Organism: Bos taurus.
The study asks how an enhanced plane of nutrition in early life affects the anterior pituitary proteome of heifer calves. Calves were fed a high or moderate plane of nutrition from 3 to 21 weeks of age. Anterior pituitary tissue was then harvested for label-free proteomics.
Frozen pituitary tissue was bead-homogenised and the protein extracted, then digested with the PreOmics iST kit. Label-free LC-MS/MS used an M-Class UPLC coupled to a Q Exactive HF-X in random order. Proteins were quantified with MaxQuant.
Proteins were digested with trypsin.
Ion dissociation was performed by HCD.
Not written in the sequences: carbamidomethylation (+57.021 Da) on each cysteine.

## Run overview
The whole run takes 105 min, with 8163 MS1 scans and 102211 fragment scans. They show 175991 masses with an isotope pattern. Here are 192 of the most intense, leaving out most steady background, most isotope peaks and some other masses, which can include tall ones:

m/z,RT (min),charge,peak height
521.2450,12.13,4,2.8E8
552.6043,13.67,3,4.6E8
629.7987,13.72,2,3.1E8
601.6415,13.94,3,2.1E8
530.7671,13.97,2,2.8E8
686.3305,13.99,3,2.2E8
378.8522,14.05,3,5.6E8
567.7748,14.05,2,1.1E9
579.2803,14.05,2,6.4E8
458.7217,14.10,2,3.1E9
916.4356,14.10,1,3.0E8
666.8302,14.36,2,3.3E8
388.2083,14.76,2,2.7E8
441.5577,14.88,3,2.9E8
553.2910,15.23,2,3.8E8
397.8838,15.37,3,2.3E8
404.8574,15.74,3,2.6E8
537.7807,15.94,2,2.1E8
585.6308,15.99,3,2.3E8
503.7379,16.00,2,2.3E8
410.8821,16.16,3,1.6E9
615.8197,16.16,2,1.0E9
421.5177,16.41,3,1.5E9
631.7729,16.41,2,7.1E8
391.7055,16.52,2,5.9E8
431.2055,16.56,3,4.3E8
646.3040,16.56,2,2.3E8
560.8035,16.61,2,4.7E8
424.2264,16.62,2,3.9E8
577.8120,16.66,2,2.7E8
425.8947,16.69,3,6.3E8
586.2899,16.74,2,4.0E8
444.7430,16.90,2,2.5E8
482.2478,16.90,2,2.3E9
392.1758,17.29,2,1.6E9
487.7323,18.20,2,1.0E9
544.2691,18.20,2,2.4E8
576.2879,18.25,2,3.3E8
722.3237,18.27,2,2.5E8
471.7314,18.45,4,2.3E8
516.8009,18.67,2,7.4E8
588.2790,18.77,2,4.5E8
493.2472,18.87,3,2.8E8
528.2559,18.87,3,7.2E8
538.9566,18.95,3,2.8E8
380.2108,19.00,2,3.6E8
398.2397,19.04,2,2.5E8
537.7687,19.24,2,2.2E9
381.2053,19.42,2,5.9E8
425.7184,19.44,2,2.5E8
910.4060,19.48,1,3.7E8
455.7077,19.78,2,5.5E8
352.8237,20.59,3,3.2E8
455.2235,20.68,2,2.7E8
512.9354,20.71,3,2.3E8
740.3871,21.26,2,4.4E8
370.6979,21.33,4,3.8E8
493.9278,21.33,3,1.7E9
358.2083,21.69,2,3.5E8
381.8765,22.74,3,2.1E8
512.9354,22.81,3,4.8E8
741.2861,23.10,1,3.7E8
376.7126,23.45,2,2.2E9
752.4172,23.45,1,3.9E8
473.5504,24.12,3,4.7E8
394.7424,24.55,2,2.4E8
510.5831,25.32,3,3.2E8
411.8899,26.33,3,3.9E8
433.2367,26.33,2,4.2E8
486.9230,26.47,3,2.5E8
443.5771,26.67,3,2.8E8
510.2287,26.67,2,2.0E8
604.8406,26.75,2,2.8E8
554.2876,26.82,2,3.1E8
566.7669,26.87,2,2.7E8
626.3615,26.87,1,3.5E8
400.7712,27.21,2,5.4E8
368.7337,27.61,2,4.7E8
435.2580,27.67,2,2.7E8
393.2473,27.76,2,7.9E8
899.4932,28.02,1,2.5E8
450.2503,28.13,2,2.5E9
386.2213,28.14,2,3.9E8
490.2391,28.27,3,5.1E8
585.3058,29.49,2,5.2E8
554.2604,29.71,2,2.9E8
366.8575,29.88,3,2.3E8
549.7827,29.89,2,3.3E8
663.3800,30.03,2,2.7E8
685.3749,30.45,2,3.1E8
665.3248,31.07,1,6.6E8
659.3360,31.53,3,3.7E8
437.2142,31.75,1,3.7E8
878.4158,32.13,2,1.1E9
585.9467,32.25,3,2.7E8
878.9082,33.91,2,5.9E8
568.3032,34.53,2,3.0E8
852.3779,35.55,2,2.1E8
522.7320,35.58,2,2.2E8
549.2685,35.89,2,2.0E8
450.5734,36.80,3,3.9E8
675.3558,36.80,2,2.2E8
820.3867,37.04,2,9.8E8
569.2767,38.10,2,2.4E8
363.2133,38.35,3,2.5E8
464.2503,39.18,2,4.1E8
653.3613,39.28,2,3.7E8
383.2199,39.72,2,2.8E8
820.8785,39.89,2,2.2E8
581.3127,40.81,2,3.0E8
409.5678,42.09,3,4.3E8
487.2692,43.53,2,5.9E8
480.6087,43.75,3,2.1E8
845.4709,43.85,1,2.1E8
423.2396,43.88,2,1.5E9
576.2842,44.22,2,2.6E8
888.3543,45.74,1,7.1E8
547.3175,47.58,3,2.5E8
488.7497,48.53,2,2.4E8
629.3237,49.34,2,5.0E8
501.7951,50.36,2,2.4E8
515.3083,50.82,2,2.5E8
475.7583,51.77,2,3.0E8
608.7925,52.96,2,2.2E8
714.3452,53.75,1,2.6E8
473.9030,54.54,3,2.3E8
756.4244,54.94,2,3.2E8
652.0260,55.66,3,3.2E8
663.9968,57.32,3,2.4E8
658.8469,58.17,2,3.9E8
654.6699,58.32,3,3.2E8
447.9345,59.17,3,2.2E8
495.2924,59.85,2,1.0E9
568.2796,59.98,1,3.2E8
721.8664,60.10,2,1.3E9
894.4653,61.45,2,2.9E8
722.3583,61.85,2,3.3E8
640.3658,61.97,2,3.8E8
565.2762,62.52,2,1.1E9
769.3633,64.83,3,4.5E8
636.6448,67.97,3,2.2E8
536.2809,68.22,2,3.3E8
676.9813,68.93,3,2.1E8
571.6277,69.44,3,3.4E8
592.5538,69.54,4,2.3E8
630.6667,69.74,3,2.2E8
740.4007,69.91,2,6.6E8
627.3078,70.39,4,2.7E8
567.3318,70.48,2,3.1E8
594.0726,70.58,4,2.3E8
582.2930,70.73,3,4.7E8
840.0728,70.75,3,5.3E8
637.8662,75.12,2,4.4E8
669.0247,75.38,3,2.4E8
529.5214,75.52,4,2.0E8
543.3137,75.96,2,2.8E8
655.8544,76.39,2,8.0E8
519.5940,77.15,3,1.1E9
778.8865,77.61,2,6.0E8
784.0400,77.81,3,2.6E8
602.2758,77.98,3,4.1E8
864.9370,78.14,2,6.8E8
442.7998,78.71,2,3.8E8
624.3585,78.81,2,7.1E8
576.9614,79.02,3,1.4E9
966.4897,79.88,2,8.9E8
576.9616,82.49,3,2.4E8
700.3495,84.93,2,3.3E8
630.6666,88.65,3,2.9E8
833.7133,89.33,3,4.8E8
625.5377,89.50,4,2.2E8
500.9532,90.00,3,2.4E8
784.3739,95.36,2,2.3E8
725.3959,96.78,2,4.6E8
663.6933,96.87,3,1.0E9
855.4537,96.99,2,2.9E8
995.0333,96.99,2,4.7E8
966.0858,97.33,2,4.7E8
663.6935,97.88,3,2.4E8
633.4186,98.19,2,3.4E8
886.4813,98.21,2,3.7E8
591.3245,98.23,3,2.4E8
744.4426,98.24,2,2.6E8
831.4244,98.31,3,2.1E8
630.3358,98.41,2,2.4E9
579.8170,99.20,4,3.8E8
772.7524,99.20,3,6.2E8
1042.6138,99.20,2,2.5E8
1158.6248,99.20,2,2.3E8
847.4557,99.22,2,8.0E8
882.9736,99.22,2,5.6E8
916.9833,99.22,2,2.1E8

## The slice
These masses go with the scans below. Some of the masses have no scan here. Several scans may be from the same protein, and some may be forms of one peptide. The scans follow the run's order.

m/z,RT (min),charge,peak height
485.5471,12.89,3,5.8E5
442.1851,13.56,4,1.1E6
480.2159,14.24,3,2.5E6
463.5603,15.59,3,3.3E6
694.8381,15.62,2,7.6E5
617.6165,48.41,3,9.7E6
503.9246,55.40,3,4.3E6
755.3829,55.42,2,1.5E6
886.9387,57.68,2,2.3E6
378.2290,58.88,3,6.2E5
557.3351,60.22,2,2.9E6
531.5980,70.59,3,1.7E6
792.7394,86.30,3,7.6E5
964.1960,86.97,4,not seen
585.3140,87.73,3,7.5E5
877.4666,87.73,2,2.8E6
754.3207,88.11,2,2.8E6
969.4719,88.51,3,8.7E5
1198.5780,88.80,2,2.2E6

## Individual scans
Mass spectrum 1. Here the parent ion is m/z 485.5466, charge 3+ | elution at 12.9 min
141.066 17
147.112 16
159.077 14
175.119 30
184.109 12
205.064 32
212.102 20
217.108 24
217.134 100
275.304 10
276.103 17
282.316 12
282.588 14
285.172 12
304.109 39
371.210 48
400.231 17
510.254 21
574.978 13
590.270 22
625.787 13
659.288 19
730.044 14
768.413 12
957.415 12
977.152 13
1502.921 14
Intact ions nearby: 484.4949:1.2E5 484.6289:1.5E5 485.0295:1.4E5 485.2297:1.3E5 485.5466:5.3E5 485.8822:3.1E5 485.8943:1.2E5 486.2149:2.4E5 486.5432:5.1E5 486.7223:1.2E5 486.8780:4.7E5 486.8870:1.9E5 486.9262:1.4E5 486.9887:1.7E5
Proposed peptide: M(+15.99)GACYDGAGRPQR (99%)
Protein: Laminin subunit gamma 3 (LAMC3, F1N0T1)
Matched peaks: 371.210: y7++, 205.064: b2+, 175.119: y1+, 590.270: y10++, 510.254: y9++, 212.102: b3-CH4SO+, 141.066: b2-CH4SO+, 276.103: b3+, 400.231: y3+, 625.787: y11++

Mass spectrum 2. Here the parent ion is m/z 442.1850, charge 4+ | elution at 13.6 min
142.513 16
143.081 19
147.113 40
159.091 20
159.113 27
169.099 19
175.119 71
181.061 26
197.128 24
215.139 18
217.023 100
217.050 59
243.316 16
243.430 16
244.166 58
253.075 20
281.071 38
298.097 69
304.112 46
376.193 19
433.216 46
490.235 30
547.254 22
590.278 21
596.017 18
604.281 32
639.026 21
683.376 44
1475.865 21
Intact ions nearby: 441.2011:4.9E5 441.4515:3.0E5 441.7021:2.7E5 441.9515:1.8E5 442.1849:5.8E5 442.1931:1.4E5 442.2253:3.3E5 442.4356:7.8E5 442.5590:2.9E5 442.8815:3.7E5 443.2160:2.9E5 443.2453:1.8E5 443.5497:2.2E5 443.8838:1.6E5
Proposed peptide: CHPWGSQEDQCHPK (60%)
Protein: Laminin subunit gamma 3 (LAMC3, F1N0T1), if the peptide is right
Matched peaks: 298.097: b2+, 244.166: y2+, 147.113: y1+, 159.091: immonium W

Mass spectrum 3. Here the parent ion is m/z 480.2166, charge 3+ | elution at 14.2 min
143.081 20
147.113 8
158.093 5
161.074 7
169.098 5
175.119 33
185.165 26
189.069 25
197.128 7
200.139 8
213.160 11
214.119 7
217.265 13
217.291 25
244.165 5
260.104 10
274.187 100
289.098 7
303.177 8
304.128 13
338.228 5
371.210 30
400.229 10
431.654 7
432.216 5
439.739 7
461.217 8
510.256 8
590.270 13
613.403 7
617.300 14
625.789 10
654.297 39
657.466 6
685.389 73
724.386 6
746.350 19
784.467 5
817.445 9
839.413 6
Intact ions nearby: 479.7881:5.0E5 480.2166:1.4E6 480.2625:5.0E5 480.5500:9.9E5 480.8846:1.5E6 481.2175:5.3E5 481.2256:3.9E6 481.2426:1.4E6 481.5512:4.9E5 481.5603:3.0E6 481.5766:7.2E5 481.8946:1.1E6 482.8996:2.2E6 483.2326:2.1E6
Compared with scan 1, this peptide measures about 15.99 Da lighter. Shared peaks include that scan's y1+, y3+, y7++, y9++, y10++ and y11++. Shifted by that mass: that scan's b2+ to 189.069, b3+ to 260.104.
Proposed peptide: MGACYDGAGRPQR (99%)
Protein: Laminin subunit gamma 3 (LAMC3, F1N0T1)
Matched peaks: 654.297: y12++, 175.119: y1+, 371.210: y7++, 189.069: b2+, 590.270: y10++, 625.789: y11++, 400.229: y3+, 260.104: b3+, 510.256: y9++, 303.177: y2+, 161.074: a2+, 289.098: internal GAC, 839.413: y8-NH3+, 724.386: y7-NH3+, 158.093: y1-NH3+

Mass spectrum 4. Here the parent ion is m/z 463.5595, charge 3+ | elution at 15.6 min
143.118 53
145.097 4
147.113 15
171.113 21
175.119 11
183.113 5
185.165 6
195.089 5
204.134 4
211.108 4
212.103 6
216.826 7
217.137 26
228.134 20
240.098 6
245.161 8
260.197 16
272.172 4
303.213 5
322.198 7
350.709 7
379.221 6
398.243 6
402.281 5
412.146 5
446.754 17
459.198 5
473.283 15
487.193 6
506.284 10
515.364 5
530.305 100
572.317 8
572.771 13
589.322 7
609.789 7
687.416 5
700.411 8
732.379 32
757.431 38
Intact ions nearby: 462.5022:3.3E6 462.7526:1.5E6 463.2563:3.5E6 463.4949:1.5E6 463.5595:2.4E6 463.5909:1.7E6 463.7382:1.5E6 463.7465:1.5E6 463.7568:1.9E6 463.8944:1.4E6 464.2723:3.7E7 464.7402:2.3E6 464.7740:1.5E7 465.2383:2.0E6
Proposed peptide: AVDSFHPEPHPR (90%)
Protein: Dickkopf like acrosomal protein 1 (DKKL1, A0A3Q1MP85)
Matched peaks: 143.118: a2+, 732.379: y6+, 171.113: b2+, 175.119: y1+, 506.284: y4+, 609.789: y10++, 487.193: internal DSFH, 272.172: y2+

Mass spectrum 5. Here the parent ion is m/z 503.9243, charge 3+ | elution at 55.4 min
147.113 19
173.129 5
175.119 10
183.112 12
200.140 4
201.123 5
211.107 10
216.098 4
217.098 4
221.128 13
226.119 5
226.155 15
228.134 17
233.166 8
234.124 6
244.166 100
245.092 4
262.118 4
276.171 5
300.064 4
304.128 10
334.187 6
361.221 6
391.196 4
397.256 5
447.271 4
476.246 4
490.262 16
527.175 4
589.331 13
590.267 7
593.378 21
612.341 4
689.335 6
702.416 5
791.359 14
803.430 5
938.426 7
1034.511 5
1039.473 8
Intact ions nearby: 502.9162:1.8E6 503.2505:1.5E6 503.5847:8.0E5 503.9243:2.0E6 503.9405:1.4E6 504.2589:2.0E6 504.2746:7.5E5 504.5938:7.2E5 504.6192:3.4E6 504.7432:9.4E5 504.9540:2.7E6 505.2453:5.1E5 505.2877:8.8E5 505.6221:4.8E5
Proposed peptide: LNTFGDDIFKDPK (90%)
Protein: Laminin subunit gamma 3 (LAMC3, F1N0T1)
Matched peaks: 244.166: y2+, 147.113: y1+, 228.134: b2+, 226.155: y2-H2O+, 211.107: b2-NH3+, 1034.511: y9+, 476.246: b4+, 391.196: internal FKD, 200.140: a2+

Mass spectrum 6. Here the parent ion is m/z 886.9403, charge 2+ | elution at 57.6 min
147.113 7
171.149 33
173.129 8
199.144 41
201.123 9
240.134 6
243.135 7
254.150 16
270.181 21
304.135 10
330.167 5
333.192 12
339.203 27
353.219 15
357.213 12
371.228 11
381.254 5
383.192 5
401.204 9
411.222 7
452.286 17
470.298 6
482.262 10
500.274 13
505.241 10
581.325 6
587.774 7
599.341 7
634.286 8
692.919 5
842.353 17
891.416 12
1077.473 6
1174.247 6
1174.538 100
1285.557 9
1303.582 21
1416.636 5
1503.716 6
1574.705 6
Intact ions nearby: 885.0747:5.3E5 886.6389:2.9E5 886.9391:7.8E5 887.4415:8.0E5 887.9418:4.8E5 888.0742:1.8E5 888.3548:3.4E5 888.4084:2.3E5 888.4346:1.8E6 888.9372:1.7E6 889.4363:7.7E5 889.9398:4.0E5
Proposed peptide: VVASIEPGEGSLEGDWK (99%)
Protein: Dickkopf like acrosomal protein 1 (DKKL1, A0A3Q1MP85)
Matched peaks: 1174.538: y11+, 199.144: b2+, 171.149: a2+, 339.203: b4-H2O+, 270.181: b3+, 1303.582: y12+, 452.286: b5-H2O+, 357.213: b4+, 333.192: y2+, 891.416: y8+, 371.228: internal VASI, 505.241: y4+, 401.204: internal ASIE, 201.123: internal SI, 173.129: internal SI-CO, 634.286: y5+, 243.135: internal IE, 599.341: b6+, 147.113: y1+, 587.774: y11++, 470.298: b5+, 581.325: b6-H2O+, 330.167: internal SIE

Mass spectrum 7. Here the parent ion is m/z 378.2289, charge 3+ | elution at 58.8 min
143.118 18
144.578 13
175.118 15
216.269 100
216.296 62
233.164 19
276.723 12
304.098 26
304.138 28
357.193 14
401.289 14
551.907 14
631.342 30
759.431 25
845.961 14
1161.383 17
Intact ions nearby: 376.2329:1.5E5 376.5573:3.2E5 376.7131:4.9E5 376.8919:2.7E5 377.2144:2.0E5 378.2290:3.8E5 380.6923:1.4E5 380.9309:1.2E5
Proposed peptide: LFLKDDLLR (99%)
Protein: Dickkopf like acrosomal protein 1 (DKKL1, A0A3Q1MP85)
Matched peaks: 631.342: y5+, 759.431: y6+, 233.164: a2+, 175.118: y1+, 401.289: y3+

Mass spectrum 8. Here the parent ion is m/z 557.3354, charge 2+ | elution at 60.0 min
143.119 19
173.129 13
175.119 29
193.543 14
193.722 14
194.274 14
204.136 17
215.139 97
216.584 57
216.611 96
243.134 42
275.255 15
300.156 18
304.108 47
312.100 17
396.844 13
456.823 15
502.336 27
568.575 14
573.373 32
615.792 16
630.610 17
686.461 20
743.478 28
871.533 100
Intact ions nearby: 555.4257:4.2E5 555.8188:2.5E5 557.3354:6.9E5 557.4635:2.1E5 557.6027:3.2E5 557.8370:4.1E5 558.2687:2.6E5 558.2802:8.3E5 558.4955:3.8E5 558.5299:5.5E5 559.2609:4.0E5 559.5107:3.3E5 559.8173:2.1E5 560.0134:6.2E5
Proposed peptide: LEGAGLALTLR (99%)
Protein: Laminin subunit gamma 3 (LAMC3, F1N0T1)
Matched peaks: 871.533: y9+, 215.139: a2+, 243.134: b2+, 573.373: y5+, 175.119: y1+, 743.478: y7+, 502.336: y4+, 686.461: y6+, 300.156: b3+

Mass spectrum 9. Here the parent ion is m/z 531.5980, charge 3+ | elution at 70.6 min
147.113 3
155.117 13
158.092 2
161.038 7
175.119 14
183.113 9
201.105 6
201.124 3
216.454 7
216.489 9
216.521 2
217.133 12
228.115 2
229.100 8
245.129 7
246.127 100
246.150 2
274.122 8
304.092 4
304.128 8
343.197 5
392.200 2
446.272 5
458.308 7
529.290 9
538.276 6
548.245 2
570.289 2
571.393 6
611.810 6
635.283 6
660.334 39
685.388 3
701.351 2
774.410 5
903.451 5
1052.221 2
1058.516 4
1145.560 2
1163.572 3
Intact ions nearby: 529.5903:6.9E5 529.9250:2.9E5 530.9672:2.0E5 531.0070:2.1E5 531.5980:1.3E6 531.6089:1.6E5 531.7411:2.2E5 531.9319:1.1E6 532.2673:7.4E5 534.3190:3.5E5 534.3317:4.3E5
Proposed peptide: CLPFFQDRPWAR (99%)
Protein: Laminin subunit gamma 3 (LAMC3, F1N0T1)
Matched peaks: 246.127: a2+, 660.334: y10++, 175.119: y1+, 217.133: internal PF-CO, 529.290: y4+, 274.122: b2+, 245.129: internal PF, 635.283: internal PFFQD, 538.276: y8++, 611.810: y9++, 343.197: y5++, 1058.516: y8-NH3+, 685.388: y5+, 158.092: y1-NH3+, 392.200: y6-NH3++

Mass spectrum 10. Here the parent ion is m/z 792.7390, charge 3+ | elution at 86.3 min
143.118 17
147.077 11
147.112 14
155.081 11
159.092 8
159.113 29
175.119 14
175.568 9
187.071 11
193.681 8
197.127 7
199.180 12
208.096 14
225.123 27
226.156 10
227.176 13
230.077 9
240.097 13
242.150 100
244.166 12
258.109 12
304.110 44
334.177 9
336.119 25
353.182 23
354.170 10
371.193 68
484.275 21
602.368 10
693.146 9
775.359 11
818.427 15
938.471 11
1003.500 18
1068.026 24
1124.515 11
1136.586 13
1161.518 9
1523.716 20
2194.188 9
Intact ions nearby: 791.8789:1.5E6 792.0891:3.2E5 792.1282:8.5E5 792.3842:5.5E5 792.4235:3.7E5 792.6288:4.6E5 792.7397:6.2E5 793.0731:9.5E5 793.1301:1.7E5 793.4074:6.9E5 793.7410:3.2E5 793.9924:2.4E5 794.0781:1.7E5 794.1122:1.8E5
Proposed peptide: LQELQIQSFENDLSELRADK (90%)
Protein: Laminin subunit gamma 3 (LAMC3, F1N0T1)
Matched peaks: 242.150: b2+, 371.193: b3+, 225.123: b2-NH3+, 1068.026: y18++, 353.182: b3-H2O+, 484.275: b4+, 1523.716: y13+, 1003.500: y17++, 818.427: y7+, 147.112: y1+, 240.097: internal QE-H2O, 258.109: internal QE, 187.071: internal AD, 938.471: y16-NH3++, 354.170: b3-NH3+, 602.368: y5+, 230.077: internal ND

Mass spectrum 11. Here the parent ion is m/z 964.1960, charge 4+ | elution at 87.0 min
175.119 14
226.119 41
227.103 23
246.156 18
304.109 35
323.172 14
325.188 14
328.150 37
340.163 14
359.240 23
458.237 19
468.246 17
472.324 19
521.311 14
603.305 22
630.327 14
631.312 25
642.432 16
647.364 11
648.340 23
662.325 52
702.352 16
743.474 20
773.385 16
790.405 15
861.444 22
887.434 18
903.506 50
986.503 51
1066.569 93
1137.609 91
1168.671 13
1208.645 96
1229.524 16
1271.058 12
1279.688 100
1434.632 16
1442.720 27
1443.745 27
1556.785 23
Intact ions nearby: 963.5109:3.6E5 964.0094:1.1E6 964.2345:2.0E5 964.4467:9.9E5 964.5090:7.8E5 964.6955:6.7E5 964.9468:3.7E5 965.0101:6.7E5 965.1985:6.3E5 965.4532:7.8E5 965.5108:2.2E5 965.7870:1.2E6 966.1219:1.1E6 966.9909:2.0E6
Proposed peptide: NPQPPQPQVPETPWADEGGSVYHLSDEDFDQFVK (60%)
Protein: Protein disulfide-isomerase A5 (PDIA5, Q2KIL5), if the peptide is right
Matched peaks: 662.325: b6+, 986.503: b9+, 887.434: b8+, 1434.632: y25++, 1229.524: y10+, 521.311: y4+, 340.163: b3+, 1271.058: y22++
Probably co-isolated: VGLTNYAAAYCTGLLLAR, 2+, precursor 964.01. Ions: 175.119: y1+, 246.156: y2+, 359.240: y3+, 472.324: y4+, 642.432: y6+, 743.474: y7+, 790.405: b8+, 861.444: b9+, 903.506: y8+, 1066.569: y9+, 1137.609: y10+, 1208.645: y11+, 1279.688: y12+, 1556.785: y14+

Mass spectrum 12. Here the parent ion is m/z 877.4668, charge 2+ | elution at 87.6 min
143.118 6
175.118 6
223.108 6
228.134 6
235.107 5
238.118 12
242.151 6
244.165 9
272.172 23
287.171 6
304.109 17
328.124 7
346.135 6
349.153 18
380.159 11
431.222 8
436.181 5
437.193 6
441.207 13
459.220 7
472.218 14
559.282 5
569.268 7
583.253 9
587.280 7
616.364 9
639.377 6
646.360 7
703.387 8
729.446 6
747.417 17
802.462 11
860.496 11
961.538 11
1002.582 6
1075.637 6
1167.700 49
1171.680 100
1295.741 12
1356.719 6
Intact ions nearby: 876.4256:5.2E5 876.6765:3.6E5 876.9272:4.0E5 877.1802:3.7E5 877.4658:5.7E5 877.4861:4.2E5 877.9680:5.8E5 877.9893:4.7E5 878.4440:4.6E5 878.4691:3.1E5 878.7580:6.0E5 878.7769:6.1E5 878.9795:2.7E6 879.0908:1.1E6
Proposed peptide: FSYGQPLTLTFQVPR (99%)
Protein: Laminin subunit gamma 3 (LAMC3, F1N0T1)
Matched peaks: 1171.680: y10+, 272.172: y2+, 349.153: internal YGQ, 747.417: y6+, 860.496: y7+, 961.538: y8+, 380.159: b3-H2O+, 583.253: b5+, 646.360: y5+, 175.118: y1+, 228.134: internal QV, 436.181: internal SYGQ, 235.107: b2+
Probably co-isolated: GSSGGIQPDLLISLTAPK, 2+, precursor 877.49. Ions: 244.165: y2+, 346.135: b5+, 459.220: b6+, 587.280: b7+, 616.364: y6+, 729.446: y7+, 1167.700: y11+

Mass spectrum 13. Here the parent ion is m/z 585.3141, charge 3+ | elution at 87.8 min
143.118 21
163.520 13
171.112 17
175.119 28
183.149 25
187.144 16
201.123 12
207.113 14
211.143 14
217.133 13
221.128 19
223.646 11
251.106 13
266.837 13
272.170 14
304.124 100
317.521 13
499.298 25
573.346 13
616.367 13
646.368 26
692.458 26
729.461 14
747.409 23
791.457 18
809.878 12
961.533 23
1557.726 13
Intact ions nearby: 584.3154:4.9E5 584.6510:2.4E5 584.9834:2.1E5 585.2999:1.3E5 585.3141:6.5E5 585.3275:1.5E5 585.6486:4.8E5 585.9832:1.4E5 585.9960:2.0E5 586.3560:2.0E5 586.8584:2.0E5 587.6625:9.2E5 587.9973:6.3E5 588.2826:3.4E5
Same neutral mass as scan 12, at another charge and at about the same time. The peaks in common include scan 12's y1+, y2+, y5+, y6+ and y8+.
Proposed peptide: FSYGQPLTLTFQVPR (90%)
Protein: Laminin subunit gamma 3 (LAMC3, F1N0T1)
Matched peaks: 175.119: y1+, 646.368: y5+, 499.298: y4+, 747.409: y6+, 961.533: y8+, 272.170: y2+, 207.113: a2+

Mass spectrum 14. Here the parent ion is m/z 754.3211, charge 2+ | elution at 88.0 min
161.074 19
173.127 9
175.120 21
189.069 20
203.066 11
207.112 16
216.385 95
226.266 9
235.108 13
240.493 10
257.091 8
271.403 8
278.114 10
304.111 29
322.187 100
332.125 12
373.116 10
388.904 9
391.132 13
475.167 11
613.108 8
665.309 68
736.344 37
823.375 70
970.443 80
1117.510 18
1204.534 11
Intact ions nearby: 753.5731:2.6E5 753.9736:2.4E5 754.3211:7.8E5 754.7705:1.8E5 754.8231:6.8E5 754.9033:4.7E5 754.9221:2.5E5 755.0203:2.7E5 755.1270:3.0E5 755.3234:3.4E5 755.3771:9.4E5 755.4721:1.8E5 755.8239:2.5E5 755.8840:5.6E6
Proposed peptide: GMDSFFSAPMDFR (99%)
Protein: Dickkopf like acrosomal protein 1 (DKKL1, A0A3Q1MP85)
Matched peaks: 322.187: y2+, 970.443: y8+, 823.375: y7+, 665.309: y5+, 736.344: y6+, 175.120: y1+, 189.069: b2+, 161.074: a2+, 1117.510: y9+, 207.112: internal SF-CO, 235.108: internal SF, 391.132: b4+, 1204.534: y10+, 203.066: internal DS, 373.116: b4-H2O+

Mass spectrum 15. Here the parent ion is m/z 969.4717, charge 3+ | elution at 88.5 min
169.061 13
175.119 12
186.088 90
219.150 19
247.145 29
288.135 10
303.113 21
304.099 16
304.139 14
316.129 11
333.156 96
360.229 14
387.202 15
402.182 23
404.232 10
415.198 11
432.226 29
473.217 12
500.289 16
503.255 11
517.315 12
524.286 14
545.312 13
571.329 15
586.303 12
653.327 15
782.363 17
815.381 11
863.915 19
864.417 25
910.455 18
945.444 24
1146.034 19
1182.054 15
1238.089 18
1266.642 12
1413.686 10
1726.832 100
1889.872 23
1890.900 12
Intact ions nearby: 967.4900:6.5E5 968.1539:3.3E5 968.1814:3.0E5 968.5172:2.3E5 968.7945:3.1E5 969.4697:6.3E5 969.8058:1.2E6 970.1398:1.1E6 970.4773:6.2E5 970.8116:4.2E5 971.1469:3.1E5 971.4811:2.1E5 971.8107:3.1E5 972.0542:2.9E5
Proposed peptide: GQFVLAGMNVYPSEFENIKEEYSVR (99%)
Protein: Protein disulfide-isomerase A5 (PDIA5, Q2KIL5)
Matched peaks: 1726.832: y14+, 333.156: b3+, 186.088: b2+, 432.226: b4+, 247.145: internal FV, 864.417: y14++ isotope, 945.444: y15++, 402.182: internal GMNV, 1889.872: y15+, 303.113: internal GMN, 219.150: internal FV-CO, 1146.034: y19++, 863.915: y14++, 1238.089: y21++, 910.455: y7+, 782.363: y6+, 653.327: y5+, 524.286: y4+, 360.229: internal FVL, 169.061: b2-NH3+, 545.312: b5+, 1266.642: y10+, 175.119: y1+, 517.315: a5+, 415.198: b4-NH3+, 815.381: y13++, 316.129: b3-NH3+, 1413.686: y11+, 404.232: a4+

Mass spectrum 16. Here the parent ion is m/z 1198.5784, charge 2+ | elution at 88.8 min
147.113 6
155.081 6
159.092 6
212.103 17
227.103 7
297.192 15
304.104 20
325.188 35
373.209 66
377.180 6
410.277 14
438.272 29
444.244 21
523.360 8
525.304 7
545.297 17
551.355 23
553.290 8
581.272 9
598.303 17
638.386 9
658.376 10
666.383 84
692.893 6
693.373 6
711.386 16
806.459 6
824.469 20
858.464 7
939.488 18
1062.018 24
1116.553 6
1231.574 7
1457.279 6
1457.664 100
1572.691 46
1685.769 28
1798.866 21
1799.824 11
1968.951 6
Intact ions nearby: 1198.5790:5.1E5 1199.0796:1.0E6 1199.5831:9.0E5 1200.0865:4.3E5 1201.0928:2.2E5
Proposed peptide: WSPGGLLLDPEDEEAELTAPEK (99%)
Protein: Laminin subunit gamma 3 (LAMC3, F1N0T1)
Matched peaks: 1457.664: y13+, 373.209: y3+, 1572.691: y14+, 325.188: internal PGGL, 438.272: internal PGGLL, 1685.769: y15+, 1062.018: y20++, 551.355: internal PGGLLL, 444.244: y4+, 1798.866: y16+, 824.469: b8+, 939.488: b9+, 212.103: internal PGG, 598.303: b6+, 545.297: y5+, 711.386: b7+, 658.376: y6+, 858.464: y8+, 1231.574: y11+, 227.103: internal PE, 1968.951: y18+, 693.373: b7-H2O+, 147.113: y1+, 806.459: b8-H2O+, 159.092: immonium W, 155.081: internal PG, 1116.553: y10+

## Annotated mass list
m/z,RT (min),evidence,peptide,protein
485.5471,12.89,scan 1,M(+15.99)GACYDGAGRPQR,LAMC3
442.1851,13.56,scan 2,CHPWGSQEDQCHPK (uncertain),"LAMC3, if the peptide is right"
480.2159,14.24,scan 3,MGACYDGAGRPQR,LAMC3
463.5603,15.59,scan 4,AVDSFHPEPHPR,DKKL1
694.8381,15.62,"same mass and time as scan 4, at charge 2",AVDSFHPEPHPR,DKKL1
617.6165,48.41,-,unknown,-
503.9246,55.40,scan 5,LNTFGDDIFKDPK,LAMC3
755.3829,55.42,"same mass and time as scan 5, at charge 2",LNTFGDDIFKDPK,LAMC3
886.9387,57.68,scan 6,VVASIEPGEGSLEGDWK,DKKL1
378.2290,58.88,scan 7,LFLKDDLLR,DKKL1
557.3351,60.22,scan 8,LEGAGLALTLR,LAMC3
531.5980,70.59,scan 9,CLPFFQDRPWAR,LAMC3
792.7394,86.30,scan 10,LQELQIQSFENDLSELRADK,LAMC3
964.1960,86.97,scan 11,NPQPPQPQVPETPWADEGGSVYHLSDEDFDQFVK (uncertain),"PDIA5, if the peptide is right"
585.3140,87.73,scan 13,FSYGQPLTLTFQVPR,LAMC3
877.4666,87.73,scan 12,FSYGQPLTLTFQVPR,LAMC3
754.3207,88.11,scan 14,GMDSFFSAPMDFR,DKKL1
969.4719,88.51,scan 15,GQFVLAGMNVYPSEFENIKEEYSVR,PDIA5
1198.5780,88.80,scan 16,WSPGGLLLDPEDEEAELTAPEK,LAMC3

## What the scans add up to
- Scans 1, 3, 5, 8, 9, 10, 12, 13 and 16: 7 peptides of Laminin subunit gamma 3 (LAMC3, F1N0T1). These scans cover residues 23-35, 242-254, 305-316, 526-547, 554-568, 578-588 and 1546-1565 of its 1583 residues. Scan 2 may belong here too.
- Scans 4, 6, 7 and 14: 4 peptides of Dickkopf like acrosomal protein 1 (DKKL1, A0A3Q1MP85). These scans cover residues 109-130, 174-190 and 206-217 of its 293 residues.